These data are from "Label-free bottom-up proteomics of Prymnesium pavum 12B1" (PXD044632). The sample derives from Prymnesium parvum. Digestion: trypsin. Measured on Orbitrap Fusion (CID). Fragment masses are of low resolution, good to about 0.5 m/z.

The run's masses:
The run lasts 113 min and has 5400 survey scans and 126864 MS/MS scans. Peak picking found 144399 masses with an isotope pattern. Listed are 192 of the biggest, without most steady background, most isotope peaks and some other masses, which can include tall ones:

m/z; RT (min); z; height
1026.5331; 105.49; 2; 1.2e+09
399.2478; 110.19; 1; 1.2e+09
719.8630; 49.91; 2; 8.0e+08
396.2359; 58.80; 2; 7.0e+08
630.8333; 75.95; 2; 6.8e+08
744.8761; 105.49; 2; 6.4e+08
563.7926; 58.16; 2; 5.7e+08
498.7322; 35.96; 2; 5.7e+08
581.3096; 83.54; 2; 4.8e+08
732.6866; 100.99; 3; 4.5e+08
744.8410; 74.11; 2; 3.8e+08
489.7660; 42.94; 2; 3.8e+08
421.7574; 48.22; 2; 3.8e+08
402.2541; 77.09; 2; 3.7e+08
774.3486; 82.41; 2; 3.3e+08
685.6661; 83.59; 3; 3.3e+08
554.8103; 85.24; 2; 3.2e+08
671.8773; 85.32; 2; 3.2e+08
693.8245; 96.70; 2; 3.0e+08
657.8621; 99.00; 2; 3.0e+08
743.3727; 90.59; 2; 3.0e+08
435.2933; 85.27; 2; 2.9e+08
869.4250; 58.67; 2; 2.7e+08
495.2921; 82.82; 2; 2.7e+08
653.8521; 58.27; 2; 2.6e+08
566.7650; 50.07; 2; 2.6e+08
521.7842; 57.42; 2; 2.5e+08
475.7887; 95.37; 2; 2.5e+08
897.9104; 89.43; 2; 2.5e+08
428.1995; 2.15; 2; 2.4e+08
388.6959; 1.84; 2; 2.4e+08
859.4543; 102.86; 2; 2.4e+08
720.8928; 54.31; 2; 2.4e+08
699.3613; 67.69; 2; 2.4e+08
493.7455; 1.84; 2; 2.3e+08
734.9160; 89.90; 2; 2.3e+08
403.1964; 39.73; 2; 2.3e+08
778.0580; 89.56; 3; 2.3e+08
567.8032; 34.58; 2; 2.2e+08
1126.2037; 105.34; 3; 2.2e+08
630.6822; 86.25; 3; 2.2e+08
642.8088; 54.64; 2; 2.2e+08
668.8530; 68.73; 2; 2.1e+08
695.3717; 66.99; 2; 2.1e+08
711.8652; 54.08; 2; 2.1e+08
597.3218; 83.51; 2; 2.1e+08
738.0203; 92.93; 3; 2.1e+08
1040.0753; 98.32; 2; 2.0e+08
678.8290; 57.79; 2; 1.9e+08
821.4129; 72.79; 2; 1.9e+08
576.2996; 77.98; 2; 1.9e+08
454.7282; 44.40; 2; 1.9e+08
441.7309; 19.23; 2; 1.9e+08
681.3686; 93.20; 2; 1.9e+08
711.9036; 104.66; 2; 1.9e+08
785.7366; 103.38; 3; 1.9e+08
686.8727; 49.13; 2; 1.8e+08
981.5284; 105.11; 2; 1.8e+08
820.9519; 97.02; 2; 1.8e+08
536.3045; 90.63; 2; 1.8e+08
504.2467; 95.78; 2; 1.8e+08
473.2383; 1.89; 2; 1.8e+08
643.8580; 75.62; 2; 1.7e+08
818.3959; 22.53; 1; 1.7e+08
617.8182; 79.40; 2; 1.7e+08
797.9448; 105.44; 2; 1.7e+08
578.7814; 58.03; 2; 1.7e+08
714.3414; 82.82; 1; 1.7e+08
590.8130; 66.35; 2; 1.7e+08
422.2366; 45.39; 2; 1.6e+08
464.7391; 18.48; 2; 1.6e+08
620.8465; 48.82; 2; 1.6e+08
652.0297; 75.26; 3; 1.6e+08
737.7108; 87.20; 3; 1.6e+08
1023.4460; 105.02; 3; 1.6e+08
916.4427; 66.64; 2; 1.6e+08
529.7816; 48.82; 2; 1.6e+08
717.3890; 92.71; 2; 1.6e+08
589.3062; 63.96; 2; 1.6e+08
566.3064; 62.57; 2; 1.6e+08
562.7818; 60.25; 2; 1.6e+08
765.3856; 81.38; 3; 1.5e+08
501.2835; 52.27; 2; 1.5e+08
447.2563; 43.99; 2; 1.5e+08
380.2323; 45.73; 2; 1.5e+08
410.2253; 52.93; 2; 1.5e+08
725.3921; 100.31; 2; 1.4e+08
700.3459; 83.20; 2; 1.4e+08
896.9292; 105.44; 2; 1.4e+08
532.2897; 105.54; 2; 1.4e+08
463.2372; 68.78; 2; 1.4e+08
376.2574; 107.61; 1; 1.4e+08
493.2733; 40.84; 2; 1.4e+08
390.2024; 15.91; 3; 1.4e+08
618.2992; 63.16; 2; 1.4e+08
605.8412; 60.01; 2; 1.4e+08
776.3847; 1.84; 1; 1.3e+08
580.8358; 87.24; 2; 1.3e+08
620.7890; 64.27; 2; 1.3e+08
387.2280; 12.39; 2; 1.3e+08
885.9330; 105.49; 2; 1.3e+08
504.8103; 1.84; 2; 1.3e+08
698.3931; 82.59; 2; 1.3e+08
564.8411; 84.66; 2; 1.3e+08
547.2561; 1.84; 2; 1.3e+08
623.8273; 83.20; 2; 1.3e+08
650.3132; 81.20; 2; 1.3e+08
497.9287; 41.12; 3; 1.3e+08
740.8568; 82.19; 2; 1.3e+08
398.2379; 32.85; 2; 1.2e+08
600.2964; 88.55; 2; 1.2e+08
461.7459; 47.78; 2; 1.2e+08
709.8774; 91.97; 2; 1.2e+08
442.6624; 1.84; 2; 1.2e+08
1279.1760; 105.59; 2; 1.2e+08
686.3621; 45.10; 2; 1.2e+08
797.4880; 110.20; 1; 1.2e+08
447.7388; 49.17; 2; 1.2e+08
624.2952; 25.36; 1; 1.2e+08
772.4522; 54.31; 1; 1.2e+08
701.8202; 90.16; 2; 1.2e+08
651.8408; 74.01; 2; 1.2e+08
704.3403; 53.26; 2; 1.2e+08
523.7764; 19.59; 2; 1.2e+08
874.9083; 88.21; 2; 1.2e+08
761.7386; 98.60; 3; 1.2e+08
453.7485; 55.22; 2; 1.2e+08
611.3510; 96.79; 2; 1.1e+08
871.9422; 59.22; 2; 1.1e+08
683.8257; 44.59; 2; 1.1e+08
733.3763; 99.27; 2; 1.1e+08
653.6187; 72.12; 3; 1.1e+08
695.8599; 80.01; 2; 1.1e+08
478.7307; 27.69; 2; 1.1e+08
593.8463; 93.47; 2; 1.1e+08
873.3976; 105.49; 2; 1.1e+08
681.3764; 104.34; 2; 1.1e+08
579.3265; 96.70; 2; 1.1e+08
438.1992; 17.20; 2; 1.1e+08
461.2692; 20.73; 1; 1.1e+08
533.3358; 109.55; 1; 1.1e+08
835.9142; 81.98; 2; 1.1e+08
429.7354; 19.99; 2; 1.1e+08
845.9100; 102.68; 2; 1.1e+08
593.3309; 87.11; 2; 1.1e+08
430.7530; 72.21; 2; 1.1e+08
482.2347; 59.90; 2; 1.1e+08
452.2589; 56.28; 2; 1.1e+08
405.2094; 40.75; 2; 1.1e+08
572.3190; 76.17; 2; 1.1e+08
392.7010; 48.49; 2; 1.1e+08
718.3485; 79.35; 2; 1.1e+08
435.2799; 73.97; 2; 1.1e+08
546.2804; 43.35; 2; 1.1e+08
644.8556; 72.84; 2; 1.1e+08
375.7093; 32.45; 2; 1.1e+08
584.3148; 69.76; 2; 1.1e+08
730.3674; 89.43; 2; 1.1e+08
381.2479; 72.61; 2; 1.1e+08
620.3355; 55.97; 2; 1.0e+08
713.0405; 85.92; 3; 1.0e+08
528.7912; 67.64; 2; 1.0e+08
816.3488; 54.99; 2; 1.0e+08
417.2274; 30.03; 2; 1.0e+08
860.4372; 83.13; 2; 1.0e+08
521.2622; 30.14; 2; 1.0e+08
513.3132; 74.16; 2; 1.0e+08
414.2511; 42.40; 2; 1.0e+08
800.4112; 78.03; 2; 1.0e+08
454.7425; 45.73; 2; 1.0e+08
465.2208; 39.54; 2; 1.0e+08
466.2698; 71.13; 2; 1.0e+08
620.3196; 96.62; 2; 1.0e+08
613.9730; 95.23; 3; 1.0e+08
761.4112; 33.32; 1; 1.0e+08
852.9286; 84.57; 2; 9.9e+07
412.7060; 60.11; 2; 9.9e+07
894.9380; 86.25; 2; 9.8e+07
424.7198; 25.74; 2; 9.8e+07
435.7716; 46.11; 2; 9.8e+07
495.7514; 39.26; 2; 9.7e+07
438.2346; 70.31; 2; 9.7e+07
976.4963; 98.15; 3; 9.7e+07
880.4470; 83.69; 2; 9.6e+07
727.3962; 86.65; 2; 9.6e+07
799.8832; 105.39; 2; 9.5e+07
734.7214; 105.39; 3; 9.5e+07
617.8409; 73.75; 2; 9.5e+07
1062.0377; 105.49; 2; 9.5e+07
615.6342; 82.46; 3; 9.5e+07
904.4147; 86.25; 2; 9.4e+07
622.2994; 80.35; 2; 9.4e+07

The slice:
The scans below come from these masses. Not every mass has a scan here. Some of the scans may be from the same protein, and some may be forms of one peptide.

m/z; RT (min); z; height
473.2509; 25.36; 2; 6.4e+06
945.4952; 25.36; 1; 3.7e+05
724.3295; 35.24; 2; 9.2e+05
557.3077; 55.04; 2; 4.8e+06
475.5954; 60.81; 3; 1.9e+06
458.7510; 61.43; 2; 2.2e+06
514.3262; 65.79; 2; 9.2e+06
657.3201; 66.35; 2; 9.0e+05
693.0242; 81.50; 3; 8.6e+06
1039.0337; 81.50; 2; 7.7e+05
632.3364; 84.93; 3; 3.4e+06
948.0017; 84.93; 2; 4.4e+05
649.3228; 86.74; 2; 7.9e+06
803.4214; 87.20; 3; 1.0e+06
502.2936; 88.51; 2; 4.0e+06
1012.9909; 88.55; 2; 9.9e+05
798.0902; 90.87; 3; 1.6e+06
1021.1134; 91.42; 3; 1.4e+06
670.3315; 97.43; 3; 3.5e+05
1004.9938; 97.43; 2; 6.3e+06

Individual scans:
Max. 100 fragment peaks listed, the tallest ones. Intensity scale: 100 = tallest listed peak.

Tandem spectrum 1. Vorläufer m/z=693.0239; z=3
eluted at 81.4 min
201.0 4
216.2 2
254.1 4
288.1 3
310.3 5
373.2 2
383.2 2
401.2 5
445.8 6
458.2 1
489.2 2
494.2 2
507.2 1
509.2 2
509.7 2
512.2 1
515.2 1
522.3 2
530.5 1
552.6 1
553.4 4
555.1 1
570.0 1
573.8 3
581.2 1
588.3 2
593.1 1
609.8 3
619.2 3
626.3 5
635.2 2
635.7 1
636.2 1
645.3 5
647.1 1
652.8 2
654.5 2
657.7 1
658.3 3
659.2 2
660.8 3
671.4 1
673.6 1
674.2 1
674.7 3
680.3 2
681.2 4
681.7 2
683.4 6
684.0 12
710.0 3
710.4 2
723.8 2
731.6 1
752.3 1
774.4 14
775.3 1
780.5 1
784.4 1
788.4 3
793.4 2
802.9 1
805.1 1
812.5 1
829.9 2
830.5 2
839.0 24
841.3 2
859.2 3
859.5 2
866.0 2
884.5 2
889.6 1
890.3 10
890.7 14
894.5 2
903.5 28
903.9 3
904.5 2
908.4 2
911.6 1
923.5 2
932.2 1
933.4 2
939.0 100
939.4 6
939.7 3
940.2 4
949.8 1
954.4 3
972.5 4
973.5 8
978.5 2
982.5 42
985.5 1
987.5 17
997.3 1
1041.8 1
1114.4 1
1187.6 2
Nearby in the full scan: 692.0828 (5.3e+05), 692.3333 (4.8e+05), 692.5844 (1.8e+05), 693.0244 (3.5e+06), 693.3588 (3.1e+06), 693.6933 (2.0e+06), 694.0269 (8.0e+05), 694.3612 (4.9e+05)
Fragment matches: 310.3 (y2), 793.4 (y6), 890.7 (y7), 445.8 (y7++), 553.4 (y9++), 710.0 (y12++), 774.4 (y13++), 839.0 (y14++), 903.5 (y15++), 939.0 (y16++), 982.5 (y17++), 201.0 (b2), 401.2 (b4), 788.4 (b7), 972.5 (b9), 254.1 (b3-H2O), 841.3 (b8-H2O), 954.4 (b9-H2O)
Best candidate: LSAEEEEAISKPIQIEYK 99%

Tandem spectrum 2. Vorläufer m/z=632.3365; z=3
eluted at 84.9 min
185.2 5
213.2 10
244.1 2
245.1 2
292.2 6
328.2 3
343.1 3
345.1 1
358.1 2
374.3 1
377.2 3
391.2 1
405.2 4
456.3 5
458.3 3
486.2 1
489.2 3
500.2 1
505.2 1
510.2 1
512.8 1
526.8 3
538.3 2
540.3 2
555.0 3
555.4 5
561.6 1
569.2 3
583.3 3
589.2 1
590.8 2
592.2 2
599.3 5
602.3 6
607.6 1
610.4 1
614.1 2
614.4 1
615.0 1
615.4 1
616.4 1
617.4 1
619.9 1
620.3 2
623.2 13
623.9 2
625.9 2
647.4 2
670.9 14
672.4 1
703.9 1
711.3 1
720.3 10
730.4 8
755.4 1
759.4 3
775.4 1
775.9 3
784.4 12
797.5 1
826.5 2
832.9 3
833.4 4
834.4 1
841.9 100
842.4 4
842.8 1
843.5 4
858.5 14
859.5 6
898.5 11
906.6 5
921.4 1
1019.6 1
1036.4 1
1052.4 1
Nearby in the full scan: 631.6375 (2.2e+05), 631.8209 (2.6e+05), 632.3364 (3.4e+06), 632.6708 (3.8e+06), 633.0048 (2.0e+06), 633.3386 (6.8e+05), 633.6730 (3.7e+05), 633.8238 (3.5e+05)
Fragment matches: 489.2 (y4), 602.3 (y5), 730.4 (y6), 670.9 (y11++), 720.3 (y12++), 784.4 (y13++), 841.9 (y14++), 898.5 (y15++), 213.2 (b2), 328.2 (b3), 456.3 (b4), 555.4 (b5), 526.8 (b9++), 583.3 (b10++), 647.4 (b11++), 832.9 (y14-H2O++), 185.2 (a2)
Best candidate: VLDQVC[Carbamidomethyl]THVLQIDNLK 99%

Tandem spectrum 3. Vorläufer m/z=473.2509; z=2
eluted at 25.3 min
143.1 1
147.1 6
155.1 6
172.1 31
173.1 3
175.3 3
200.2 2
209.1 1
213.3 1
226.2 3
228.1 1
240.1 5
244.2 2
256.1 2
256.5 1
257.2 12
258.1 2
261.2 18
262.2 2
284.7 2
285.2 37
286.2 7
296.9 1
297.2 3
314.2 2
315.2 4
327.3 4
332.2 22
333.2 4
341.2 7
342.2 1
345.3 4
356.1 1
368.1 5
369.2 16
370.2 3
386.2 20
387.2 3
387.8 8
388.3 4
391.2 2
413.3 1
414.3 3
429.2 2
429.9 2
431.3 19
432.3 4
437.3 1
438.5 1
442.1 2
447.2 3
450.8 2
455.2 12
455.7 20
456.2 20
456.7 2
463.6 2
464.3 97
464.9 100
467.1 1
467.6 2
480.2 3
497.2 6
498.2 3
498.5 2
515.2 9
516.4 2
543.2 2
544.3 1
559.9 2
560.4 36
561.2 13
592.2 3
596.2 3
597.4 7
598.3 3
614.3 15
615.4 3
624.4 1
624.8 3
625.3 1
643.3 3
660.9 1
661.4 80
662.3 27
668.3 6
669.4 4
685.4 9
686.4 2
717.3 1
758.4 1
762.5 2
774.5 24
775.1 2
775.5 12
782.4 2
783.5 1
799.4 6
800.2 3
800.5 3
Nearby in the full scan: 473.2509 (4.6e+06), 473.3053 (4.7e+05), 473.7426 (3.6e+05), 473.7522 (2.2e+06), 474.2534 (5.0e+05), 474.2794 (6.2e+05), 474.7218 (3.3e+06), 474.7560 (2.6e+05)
Fragment matches: 147.1 (y1), 261.2 (y2), 332.2 (y3), 431.3 (y4), 560.4 (y5), 661.4 (y6), 774.5 (y7), 172.1 (b2), 285.2 (b3), 386.2 (b4), 515.2 (b5), 614.3 (b6), 685.4 (b7), 799.4 (b8), 244.2 (y2-NH3), 314.2 (y3-H2O), 315.2 (y3-NH3), 414.3 (y4-NH3), 643.3 (y6-H2O), 155.1 (b2-NH3), 369.2 (b4-NH3), 497.2 (b5-H2O), 597.4 (b6-NH3), 668.3 (b7-NH3), 782.4 (b8-NH3), 257.2 (a3), 464.3 (p-H2O++), 370.2 (b4-NH3 isotope), 387.2 (b4 isotope), 432.3 (y4 isotope), 516.4 (b5 isotope), 561.2 (y5 isotope), 598.3 (b6-NH3 isotope), 615.4 (b6 isotope), 662.3 (y6 isotope), 686.4 (b7 isotope), 783.5 (b8-NH3 isotope)
Best candidate: GNLTEVANK 99%

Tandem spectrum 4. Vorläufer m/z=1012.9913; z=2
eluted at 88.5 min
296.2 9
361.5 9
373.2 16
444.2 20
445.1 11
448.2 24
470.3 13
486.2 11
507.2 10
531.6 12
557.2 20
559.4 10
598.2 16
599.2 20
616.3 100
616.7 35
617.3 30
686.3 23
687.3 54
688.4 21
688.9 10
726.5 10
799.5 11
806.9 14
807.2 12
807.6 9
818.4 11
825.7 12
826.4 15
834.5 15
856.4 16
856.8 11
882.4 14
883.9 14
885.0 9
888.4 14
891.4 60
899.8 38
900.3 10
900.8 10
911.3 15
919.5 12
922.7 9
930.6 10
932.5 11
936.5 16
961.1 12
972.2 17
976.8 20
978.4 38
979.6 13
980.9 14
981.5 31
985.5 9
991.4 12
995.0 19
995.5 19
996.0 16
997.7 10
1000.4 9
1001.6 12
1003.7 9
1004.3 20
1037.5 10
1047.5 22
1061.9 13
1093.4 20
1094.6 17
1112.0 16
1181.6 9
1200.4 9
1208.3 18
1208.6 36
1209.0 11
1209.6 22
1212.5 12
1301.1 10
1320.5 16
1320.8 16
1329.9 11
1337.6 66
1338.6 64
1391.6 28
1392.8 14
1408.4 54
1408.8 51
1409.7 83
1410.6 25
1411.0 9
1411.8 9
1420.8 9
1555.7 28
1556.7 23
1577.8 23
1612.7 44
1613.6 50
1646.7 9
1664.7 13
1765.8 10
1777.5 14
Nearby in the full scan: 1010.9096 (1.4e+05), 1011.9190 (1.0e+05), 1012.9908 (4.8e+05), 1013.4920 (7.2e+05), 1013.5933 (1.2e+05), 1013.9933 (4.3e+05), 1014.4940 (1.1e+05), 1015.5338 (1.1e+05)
Fragment matches: 361.5 (y3), 448.2 (y4), 616.3 (y6), 687.3 (y7), 834.5 (y8), 891.4 (y9), 978.4 (y10), 1093.4 (y11), 1208.6 (y12), 1337.6 (y13), 1408.4 (y14), 1555.7 (y15), 1612.7 (y16), 806.9 (y16++), 856.4 (y17++), 899.8 (y18++), 470.3 (b5), 932.5 (b9), 1047.5 (b10), 1409.7 (b14), 1577.8 (b16), 1664.7 (b17), 296.2 (b3-H2O), 799.5 (b8-H2O), 1646.7 (b17-H2O), 599.2 (b6-H2O or y6-NH3), 1320.5 (b13-H2O or y13-NH3), 1391.6 (b14-H2O or y14-NH3), 979.6 (y10 isotope), 1094.6 (y11 isotope), 1410.6 (b14 isotope), 1556.7 (y15 isotope), 1613.6 (y16 isotope)
Best candidate: LLSVGFAEDDSGM[Oxidation]APASLTK 99%

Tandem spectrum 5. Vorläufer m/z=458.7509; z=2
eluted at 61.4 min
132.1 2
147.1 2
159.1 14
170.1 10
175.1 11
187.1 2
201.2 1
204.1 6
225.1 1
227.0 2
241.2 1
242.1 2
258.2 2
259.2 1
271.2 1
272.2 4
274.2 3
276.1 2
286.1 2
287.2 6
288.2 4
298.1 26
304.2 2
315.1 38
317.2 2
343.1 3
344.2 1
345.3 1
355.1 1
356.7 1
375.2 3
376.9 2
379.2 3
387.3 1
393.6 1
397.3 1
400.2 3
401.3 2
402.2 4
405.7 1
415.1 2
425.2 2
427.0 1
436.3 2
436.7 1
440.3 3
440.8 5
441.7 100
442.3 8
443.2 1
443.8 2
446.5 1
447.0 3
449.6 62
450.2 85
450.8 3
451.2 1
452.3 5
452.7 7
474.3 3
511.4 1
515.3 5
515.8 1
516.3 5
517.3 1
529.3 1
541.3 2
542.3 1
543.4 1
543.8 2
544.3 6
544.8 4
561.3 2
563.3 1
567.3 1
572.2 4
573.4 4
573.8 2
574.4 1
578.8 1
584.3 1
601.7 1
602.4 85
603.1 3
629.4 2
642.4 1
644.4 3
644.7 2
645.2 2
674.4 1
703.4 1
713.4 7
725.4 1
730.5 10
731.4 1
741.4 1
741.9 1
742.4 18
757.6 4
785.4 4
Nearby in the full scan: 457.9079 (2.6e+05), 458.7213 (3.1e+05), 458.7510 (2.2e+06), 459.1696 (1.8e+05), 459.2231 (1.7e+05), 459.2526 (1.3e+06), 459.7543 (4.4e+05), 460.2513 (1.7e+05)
Fragment matches: 175.1 (y1), 288.2 (y2), 515.3 (y4), 258.2 (y4++), 602.4 (y5), 730.5 (y6), 315.1 (b2), 402.2 (b3), 516.3 (b4), 742.4 (b6), 713.4 (y6-NH3), 298.1 (b2-NH3), 287.2 (a2), 450.2 (p-H2O++), 517.3 (b4 isotope), 731.4 (y6 isotope)
Best candidate: WQSNLLR 99%

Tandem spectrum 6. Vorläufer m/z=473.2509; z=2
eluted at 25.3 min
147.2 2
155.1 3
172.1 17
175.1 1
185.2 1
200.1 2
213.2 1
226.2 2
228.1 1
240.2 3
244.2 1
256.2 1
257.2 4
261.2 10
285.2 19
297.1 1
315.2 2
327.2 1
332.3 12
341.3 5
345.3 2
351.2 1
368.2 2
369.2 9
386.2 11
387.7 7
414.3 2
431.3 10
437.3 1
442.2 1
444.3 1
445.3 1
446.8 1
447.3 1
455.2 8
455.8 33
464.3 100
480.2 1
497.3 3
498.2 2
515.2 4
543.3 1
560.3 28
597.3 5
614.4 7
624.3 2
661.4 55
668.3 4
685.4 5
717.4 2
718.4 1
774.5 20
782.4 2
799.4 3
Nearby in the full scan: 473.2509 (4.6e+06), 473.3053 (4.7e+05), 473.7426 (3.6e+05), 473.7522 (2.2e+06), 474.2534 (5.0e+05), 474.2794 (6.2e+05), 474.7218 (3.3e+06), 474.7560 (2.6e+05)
The same precursor as scan 3 and at about the same time. Shared peaks include scan 3's b7, b8, y2, y3, y4, y5, y6 and y7.
Fragment matches: 261.2 (y2), 332.3 (y3), 431.3 (y4), 560.3 (y5), 661.4 (y6), 774.5 (y7), 387.7 (y7++), 172.1 (b2), 285.2 (b3), 386.2 (b4), 515.2 (b5), 614.4 (b6), 685.4 (b7), 799.4 (b8), 315.2 (y3-NH3), 155.1 (b2-NH3), 368.2 (b4-H2O), 369.2 (b4-NH3), 497.3 (b5-H2O), 597.3 (b6-NH3), 668.3 (b7-NH3), 257.2 (a3), 464.3 (p-H2O++)
Best candidate: GNLTEVANK 99%

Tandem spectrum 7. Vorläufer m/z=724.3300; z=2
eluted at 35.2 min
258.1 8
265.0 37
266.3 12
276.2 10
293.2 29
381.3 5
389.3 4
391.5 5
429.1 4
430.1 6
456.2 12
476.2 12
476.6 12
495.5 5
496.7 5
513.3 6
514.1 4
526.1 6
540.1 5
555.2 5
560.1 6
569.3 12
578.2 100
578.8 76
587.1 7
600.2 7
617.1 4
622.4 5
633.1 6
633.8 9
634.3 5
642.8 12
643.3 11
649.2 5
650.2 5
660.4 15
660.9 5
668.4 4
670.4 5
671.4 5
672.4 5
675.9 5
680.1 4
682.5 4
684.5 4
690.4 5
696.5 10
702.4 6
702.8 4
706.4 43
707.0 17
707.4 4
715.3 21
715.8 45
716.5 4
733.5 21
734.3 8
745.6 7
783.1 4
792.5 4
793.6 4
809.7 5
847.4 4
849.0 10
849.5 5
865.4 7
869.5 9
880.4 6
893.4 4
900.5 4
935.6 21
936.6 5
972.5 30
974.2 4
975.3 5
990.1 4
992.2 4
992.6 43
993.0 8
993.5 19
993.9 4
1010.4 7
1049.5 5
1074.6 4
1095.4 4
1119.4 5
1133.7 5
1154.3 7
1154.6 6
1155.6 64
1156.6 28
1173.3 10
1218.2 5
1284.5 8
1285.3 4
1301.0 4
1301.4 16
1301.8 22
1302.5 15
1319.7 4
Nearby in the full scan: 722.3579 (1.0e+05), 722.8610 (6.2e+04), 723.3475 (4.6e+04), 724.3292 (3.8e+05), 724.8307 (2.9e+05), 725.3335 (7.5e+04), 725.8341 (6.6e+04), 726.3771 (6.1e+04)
Fragment matches: 276.2 (y2), 389.3 (y3), 733.5 (y6), 935.6 (y8), 992.6 (y9), 1155.6 (y10), 578.2 (y10++), 293.2 (b2), 456.2 (b3), 513.3 (b4), 600.2 (b5), 715.3 (b6), 972.5 (b8), 258.1 (y2-H2O), 569.3 (y10-H2O++), 1154.6 (b10-H2O), 265.0 (a2), 1284.5 (y11 or b11-NH3), 715.8 (p-H2O++), 734.3 (y6 isotope), 936.6 (y8 isotope), 1156.6 (y10 isotope)
Best candidate: YEYGSDKESLEK 99%

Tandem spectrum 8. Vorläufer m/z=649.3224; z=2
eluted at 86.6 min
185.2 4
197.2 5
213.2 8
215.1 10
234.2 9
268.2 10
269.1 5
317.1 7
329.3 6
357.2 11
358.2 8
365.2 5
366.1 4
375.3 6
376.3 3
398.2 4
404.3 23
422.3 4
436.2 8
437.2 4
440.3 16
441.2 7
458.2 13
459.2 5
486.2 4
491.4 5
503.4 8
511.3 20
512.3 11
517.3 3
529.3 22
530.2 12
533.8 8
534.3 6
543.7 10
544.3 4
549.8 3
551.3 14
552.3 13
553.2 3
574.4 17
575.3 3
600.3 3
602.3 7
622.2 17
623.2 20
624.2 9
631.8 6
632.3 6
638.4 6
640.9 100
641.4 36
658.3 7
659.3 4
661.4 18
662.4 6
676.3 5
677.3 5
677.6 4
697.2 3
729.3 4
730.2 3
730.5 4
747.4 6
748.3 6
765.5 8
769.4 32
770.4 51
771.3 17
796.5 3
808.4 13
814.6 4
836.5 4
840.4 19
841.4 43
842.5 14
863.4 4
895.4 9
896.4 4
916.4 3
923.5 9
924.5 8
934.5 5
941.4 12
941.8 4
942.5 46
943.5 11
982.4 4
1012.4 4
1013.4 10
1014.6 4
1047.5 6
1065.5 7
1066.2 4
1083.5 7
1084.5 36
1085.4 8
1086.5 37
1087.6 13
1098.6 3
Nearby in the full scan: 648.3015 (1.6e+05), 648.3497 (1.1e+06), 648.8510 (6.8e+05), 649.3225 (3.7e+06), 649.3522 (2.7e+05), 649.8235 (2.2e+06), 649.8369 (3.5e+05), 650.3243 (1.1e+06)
Fragment matches: 234.2 (y2), 365.2 (y3), 436.2 (y4), 551.3 (y5), 622.2 (y6), 769.4 (y7), 840.4 (y8), 941.4 (y9), 1012.4 (y10), 1083.5 (y11), 215.1 (b2), 357.2 (b4), 458.2 (b5), 529.3 (b6), 676.3 (b7), 747.4 (b8), 534.3 (y5-NH3), 1065.5 (y11-H2O), 197.2 (b2-H2O), 268.2 (b3-H2O), 440.3 (b5-H2O), 511.3 (b6-H2O), 658.3 (b7-H2O), 329.3 (a4), 459.2 (b5 isotope)
Best candidate: LTAATAFADAMSK 99%

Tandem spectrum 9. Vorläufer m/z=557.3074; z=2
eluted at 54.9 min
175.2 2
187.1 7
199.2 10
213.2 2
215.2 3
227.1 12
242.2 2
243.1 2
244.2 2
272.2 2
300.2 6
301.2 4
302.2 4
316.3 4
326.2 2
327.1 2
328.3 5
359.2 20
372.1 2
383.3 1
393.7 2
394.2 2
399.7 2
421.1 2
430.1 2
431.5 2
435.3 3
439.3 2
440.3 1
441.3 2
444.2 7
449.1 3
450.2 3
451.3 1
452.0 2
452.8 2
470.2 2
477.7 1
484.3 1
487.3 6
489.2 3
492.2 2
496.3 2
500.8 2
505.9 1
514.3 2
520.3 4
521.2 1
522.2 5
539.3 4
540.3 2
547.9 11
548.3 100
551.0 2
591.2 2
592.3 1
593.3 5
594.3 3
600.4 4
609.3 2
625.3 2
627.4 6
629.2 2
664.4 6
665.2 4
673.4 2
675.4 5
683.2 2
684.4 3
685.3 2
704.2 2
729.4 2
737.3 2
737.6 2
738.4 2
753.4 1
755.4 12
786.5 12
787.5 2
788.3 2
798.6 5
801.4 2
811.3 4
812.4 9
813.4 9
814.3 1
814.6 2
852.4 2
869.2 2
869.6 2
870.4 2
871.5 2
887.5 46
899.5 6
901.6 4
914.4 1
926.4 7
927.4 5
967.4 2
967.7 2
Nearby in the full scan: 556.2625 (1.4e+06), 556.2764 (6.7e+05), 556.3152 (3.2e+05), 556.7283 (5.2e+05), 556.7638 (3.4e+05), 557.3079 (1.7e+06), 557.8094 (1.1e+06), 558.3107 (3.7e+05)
Fragment matches: 359.2 (y3), 487.3 (y4), 600.4 (y5), 729.4 (y6), 786.5 (y7), 887.5 (y8), 227.1 (b2), 328.3 (b3), 514.3 (b5), 627.4 (b6), 755.4 (b7), 870.4 (y8-NH3), 199.2 (a2), 300.2 (a3), 548.3 (p-H2O++), 787.5 (y7 isotope)
Best candidate: LLTGELQPDK 99%

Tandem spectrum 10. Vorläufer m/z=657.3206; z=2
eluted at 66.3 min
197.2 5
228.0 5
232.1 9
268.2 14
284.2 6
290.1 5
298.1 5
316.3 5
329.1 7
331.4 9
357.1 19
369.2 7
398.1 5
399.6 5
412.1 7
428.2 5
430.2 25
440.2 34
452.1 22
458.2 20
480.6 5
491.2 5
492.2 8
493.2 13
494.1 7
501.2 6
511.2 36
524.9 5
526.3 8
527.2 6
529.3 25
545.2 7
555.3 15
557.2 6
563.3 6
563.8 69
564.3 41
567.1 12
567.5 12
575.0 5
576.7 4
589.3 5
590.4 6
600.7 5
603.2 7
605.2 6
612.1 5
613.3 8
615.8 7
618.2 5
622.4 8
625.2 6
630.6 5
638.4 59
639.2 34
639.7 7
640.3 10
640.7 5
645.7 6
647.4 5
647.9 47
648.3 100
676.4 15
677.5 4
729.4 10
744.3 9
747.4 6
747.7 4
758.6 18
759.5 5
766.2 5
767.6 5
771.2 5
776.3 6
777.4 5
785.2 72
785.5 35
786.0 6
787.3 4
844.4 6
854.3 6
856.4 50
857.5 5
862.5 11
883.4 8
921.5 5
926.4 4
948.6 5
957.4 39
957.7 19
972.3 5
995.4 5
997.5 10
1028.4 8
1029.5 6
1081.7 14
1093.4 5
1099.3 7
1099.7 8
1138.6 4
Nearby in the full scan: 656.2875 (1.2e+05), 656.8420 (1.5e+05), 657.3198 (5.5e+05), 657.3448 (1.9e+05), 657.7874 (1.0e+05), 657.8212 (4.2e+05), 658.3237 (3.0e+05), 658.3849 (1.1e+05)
Against scan 8, this peptide measures about 16.00 Da heavier. The peaks in common include that scan's b4, b5, b6, b7 and b8. Shifted by that mass: scan 8's y4 to 452.1, y5 to 567.5, y6 to 638.4, y7 to 785.2, y8 to 856.4.
Fragment matches: 452.1 (y4), 567.5 (y5), 638.4 (y6), 785.2 (y7), 856.4 (y8), 957.4 (y9), 1028.4 (y10), 1099.7 (y11), 357.1 (b4), 458.2 (b5), 529.3 (b6), 676.4 (b7), 747.4 (b8), 862.5 (b9), 1081.7 (y11-H2O), 197.2 (b2-H2O), 268.2 (b3-H2O), 440.2 (b5-H2O), 511.2 (b6-H2O), 729.4 (b8-H2O), 844.4 (b9-H2O), 329.1 (a4), 430.2 (a5), 648.3 (p-H2O++), 677.5 (b7 isotope), 857.5 (y8 isotope), 1029.5 (y10 isotope)
Best candidate: LTAATAFADAM[Oxidation]SK 99%

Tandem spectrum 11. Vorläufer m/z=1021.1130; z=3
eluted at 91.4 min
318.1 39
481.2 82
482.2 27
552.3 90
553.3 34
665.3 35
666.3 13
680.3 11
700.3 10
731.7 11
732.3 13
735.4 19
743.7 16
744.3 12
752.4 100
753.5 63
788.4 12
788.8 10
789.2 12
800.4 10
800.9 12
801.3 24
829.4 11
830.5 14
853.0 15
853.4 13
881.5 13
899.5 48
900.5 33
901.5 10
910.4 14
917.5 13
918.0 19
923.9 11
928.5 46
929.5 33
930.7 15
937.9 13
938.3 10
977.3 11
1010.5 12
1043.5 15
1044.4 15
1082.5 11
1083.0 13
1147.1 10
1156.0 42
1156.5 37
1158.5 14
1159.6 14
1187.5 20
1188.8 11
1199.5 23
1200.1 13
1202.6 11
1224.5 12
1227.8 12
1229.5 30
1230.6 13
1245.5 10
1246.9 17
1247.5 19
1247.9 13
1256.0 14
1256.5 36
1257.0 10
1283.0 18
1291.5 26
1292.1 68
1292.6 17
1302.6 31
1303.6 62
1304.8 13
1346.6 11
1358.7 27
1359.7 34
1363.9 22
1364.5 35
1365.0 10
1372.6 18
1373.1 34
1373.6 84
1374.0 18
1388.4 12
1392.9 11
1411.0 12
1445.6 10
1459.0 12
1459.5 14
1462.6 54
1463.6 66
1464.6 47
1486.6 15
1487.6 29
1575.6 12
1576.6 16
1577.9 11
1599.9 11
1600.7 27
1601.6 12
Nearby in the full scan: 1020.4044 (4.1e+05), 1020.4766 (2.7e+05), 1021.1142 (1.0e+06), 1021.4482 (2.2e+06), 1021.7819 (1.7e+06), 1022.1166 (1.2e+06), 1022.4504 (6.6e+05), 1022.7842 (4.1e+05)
Fragment matches: 318.1 (y3), 481.2 (y4), 552.3 (y5), 665.3 (y6), 752.4 (y7), 899.5 (y8), 1187.5 (y10), 1302.6 (y11), 1462.6 (y12), 1575.6 (y13), 788.4 (y13++), 700.3 (b6), 829.4 (b7), 928.5 (b8), 1043.5 (b9), 1158.5 (b10), 1229.5 (b11), 1358.7 (b12), 1486.6 (b13), 800.9 (b14++), 937.9 (b16++), 1256.0 (b21++), 1291.5 (b22++), 1372.6 (b23++), 1445.6 (y12-NH3), 482.2 (y4 isotope), 553.3 (y5 isotope), 666.3 (y6 isotope), 753.5 (y7 isotope), 900.5 (y8 isotope), 929.5 (b8 isotope), 1230.6 (b11 isotope)
Best candidate: IEEAKEEVDDAEQLC[Carbamidomethyl]DC[Carbamidomethyl]QFSLAYGNK 99%

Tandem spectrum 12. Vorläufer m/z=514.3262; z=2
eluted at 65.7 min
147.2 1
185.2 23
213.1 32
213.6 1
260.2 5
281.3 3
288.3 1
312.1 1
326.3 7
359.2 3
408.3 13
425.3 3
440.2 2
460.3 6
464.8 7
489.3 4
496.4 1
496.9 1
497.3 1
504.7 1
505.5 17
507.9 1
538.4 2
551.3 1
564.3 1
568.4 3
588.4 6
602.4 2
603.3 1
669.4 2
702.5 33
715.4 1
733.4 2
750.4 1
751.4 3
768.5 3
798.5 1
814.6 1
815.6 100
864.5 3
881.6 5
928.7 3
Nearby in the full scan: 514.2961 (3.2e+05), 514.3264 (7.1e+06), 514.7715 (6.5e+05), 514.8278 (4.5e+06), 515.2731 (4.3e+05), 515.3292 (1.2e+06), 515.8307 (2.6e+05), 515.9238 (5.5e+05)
Fragment matches: 260.2 (y2), 359.2 (y3), 460.3 (y4), 588.4 (y5), 702.5 (y6), 815.6 (y7), 408.3 (y7++), 928.7 (y8), 464.8 (y8++), 213.1 (b2), 326.3 (b3), 440.2 (b4), 568.4 (b5), 669.4 (b6), 768.5 (b7), 881.6 (b8), 751.4 (b7-NH3), 864.5 (b8-NH3), 185.2 (a2), 505.5 (p-H2O++)
Best candidate: VLLNQTVLK 99%

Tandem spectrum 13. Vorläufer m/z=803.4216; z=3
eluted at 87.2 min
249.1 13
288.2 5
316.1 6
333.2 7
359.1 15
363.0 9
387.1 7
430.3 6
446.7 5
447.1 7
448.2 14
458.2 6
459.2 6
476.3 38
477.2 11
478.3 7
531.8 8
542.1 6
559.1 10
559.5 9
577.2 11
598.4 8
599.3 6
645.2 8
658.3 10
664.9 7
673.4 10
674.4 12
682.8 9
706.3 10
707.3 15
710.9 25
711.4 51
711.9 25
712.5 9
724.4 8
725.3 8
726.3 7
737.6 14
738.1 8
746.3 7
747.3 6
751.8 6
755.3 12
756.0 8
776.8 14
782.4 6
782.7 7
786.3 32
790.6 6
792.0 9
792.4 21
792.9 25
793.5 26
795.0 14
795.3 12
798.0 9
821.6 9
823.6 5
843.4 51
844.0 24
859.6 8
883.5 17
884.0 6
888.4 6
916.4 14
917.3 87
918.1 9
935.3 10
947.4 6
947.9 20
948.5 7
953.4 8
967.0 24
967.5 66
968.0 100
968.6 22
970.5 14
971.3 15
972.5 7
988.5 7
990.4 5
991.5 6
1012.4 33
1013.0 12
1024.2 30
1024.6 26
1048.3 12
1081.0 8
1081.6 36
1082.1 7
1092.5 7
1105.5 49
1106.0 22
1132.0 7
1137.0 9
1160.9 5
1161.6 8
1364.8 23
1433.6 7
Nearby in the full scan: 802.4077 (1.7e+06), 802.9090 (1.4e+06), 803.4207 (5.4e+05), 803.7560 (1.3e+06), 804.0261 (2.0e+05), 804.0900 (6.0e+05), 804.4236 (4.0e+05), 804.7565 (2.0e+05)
Fragment matches: 711.4 (y14++), 792.9 (y15++), 843.4 (y16++), 916.4 (y17++), 967.5 (y18++), 1081.0 (y20++), 249.1 (b2), 363.0 (b3), 476.3 (b4), 577.2 (b5), 724.4 (b6), 988.5 (b8), 968.0 (b18++), 1081.6 (y10-NH3), 458.2 (b4-H2O), 706.3 (b6-H2O), 707.3 (b6-NH3), 971.3 (b8-NH3), 970.5 (y9 or b8-H2O), 477.2 (b4 isotope)
Best candidate: M[Oxidation]TNITFTYPGAPKPQLTGVTVR 99%

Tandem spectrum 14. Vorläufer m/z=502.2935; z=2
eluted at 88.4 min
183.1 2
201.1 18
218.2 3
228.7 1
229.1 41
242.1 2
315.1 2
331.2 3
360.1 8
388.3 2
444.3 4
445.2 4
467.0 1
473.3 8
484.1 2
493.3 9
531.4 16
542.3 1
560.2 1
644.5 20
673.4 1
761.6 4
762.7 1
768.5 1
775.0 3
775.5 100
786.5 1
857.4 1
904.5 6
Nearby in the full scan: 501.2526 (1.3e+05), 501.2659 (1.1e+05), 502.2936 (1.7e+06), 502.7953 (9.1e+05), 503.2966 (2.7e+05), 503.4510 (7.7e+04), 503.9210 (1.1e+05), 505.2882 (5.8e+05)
Fragment matches: 218.2 (y2), 331.2 (y3), 444.3 (y4), 531.4 (y5), 644.5 (y6), 775.5 (y7), 388.3 (y7++), 904.5 (y8), 229.1 (b2), 360.1 (b3), 473.3 (b4), 673.4 (b6), 542.3 (b5-H2O), 445.2 (a4), 201.1 (a2 or y2-NH3), 493.3 (p-H2O++)
Best candidate: VEMLSILAK 99%

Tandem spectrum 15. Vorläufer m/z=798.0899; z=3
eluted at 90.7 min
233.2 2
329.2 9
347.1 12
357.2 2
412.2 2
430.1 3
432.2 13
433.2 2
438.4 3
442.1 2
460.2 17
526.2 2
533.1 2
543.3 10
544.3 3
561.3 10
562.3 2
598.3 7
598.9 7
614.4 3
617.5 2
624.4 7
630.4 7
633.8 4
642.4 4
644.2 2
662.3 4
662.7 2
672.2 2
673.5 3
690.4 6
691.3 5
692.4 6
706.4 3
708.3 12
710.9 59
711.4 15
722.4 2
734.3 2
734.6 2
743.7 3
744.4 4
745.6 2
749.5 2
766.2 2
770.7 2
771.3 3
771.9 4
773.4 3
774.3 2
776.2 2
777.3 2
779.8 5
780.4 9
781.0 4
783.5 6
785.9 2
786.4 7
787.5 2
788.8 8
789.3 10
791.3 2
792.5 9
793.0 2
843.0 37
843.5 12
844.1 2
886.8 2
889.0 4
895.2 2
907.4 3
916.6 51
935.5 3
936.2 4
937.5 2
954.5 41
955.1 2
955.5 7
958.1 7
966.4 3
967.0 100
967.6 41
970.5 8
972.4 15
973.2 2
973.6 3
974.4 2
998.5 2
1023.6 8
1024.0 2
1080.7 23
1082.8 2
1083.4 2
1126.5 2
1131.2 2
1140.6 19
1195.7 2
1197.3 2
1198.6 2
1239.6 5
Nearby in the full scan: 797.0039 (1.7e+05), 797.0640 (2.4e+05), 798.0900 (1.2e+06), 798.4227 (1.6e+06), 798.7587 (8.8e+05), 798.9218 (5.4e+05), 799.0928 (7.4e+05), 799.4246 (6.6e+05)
Against scan 13, this peptide measures about 16.00 Da lighter. Recurring here: that scan's y14++, y15++, y16++, y17++, y18++ and y20++. Moved by the same mass: that scan's b3 to 347.1, b4 to 460.2, b5 to 561.3, b6 to 708.3, b8 to 972.4.
Fragment matches: 970.5 (y9), 1195.7 (y11), 598.3 (y11++), 633.8 (y12++), 662.3 (y13++), 710.9 (y14++), 792.5 (y15++), 843.0 (y16++), 916.6 (y17++), 967.0 (y18++), 1023.6 (y19++), 1080.7 (y20++), 1131.2 (y21++), 347.1 (b3), 460.2 (b4), 561.3 (b5), 708.3 (b6), 972.4 (b8), 1126.5 (b10), 357.2 (y3-H2O), 329.2 (b3-H2O), 543.3 (b5-H2O), 954.5 (b8-H2O), 432.2 (a4), 544.3 (b5-H2O isotope), 562.3 (b5 isotope)
Best candidate: MTNITFTYPGAPKPQLTGVTVR 99%

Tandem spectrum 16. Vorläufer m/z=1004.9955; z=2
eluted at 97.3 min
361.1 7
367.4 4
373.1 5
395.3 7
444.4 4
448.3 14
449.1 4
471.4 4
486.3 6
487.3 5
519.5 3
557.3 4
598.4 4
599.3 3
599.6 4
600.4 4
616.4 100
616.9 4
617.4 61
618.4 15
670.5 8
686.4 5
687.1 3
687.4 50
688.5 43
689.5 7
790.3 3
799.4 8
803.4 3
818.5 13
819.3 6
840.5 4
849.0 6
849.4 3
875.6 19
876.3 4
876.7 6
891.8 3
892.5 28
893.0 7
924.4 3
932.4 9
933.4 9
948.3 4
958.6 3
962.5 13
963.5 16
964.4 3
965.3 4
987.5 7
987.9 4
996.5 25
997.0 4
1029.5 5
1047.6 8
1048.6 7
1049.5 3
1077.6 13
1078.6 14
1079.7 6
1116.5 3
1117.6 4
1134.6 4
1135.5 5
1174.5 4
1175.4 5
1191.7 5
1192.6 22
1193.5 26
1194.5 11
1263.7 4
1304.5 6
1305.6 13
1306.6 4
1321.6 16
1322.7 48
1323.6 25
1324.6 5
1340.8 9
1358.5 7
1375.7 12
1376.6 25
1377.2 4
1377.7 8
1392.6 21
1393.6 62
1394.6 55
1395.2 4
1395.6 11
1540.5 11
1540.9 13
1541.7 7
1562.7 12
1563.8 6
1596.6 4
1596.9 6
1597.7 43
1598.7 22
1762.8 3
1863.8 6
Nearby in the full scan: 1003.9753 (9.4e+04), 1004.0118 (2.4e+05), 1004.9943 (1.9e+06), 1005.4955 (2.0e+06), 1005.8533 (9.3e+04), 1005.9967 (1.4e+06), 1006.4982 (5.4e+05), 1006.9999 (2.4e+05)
Compared with scan 4, this peptide measures about 15.99 Da lighter. The peaks in common include that scan's b9, b10, y4, y6 and y7. Shifted by that mass: scan 4's b14 to 1393.6, y8 to 818.5, y9 to 875.6, y10 to 962.5, y11 to 1077.6.
Fragment matches: 448.3 (y4), 519.5 (y5), 616.4 (y6), 687.4 (y7), 818.5 (y8), 875.6 (y9), 962.5 (y10), 1077.6 (y11), 1192.6 (y12), 1321.6 (y13), 1392.6 (y14), 1596.9 (y16), 932.4 (b9), 1047.6 (b10), 1134.6 (b11), 1191.7 (b12), 1322.7 (b13), 1393.6 (b14), 598.4 (y6-H2O), 395.3 (b4-H2O), 670.5 (b7-H2O), 799.4 (b8-H2O), 1029.5 (b10-H2O), 1116.5 (b11-H2O), 1305.6 (b13-NH3), 1375.7 (b14-H2O or y14-NH3), 819.3 (y8 isotope), 1306.6 (b13-NH3 isotope), 1323.6 (b13 isotope), 1394.6 (b14 isotope)
Best candidate: LLSVGFAEDDSGMAPASLTK 99%

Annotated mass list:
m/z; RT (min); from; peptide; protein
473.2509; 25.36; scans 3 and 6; GNLTEVANK; ABC transporter domain-containing protein (A0AB34J0P1)
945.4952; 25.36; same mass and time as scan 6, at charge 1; GNLTEVANK; ABC transporter domain-containing protein (A0AB34J0P1)
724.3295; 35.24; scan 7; YEYGSDKESLEK; ABC transporter domain-containing protein (A0AB34J0P1)
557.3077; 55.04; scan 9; LLTGELQPDK; ABC transporter domain-containing protein (A0AB34J0P1)
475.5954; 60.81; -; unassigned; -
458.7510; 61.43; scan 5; WQSNLLR; ABC transporter domain-containing protein (A0AB34J0P1)
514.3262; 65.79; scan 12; VLLNQTVLK; ABC transporter domain-containing protein (A0AB34J0P1)
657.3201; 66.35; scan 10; LTAATAFADAM[Oxidation]SK; ABC transporter domain-containing protein (A0AB34J0P1)
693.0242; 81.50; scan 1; LSAEEEEAISKPIQIEYK; ABC transporter domain-containing protein (A0AB34J0P1)
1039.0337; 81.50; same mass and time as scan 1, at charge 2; LSAEEEEAISKPIQIEYK; ABC transporter domain-containing protein (A0AB34J0P1)
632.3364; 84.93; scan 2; VLDQVC[Carbamidomethyl]THVLQIDNLK; ABC transporter domain-containing protein (A0AB34J0P1)
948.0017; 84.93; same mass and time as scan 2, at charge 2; VLDQVC[Carbamidomethyl]THVLQIDNLK; ABC transporter domain-containing protein (A0AB34J0P1)
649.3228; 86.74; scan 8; LTAATAFADAMSK; ABC transporter domain-containing protein (A0AB34J0P1)
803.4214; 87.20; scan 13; M[Oxidation]TNITFTYPGAPKPQLTGVTVR; ABC transporter domain-containing protein (A0AB34J0P1)
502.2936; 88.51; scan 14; VEMLSILAK; ABC transporter domain-containing protein (A0AB34J0P1)
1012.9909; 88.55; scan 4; LLSVGFAEDDSGM[Oxidation]APASLTK; ABC transporter domain-containing protein (A0AB34J0P1)
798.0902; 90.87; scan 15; MTNITFTYPGAPKPQLTGVTVR; ABC transporter domain-containing protein (A0AB34J0P1)
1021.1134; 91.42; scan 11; IEEAKEEVDDAEQLC[Carbamidomethyl]DC[Carbamidomethyl]QFSLAYGNK; ABC transporter domain-containing protein (A0AB34J0P1)
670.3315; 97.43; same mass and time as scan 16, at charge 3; LLSVGFAEDDSGMAPASLTK; ABC transporter domain-containing protein (A0AB34J0P1)
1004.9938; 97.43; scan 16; LLSVGFAEDDSGMAPASLTK; ABC transporter domain-containing protein (A0AB34J0P1)

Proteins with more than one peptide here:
- Scans 1, 2, 3, 4, 5, 6, 7, 8, 9, 10, 11, 12, 13, 14, 15 and 16: 12 peptides of ABC transporter domain-containing protein (AB1Y20_005877, A0AB34J0P1). These scans cover residues 19-31, 136-151, 398-432, 512-531, 595-610, 616-624, 663-684, 707-716, 756-767 and 772-789 of its 1047 residues.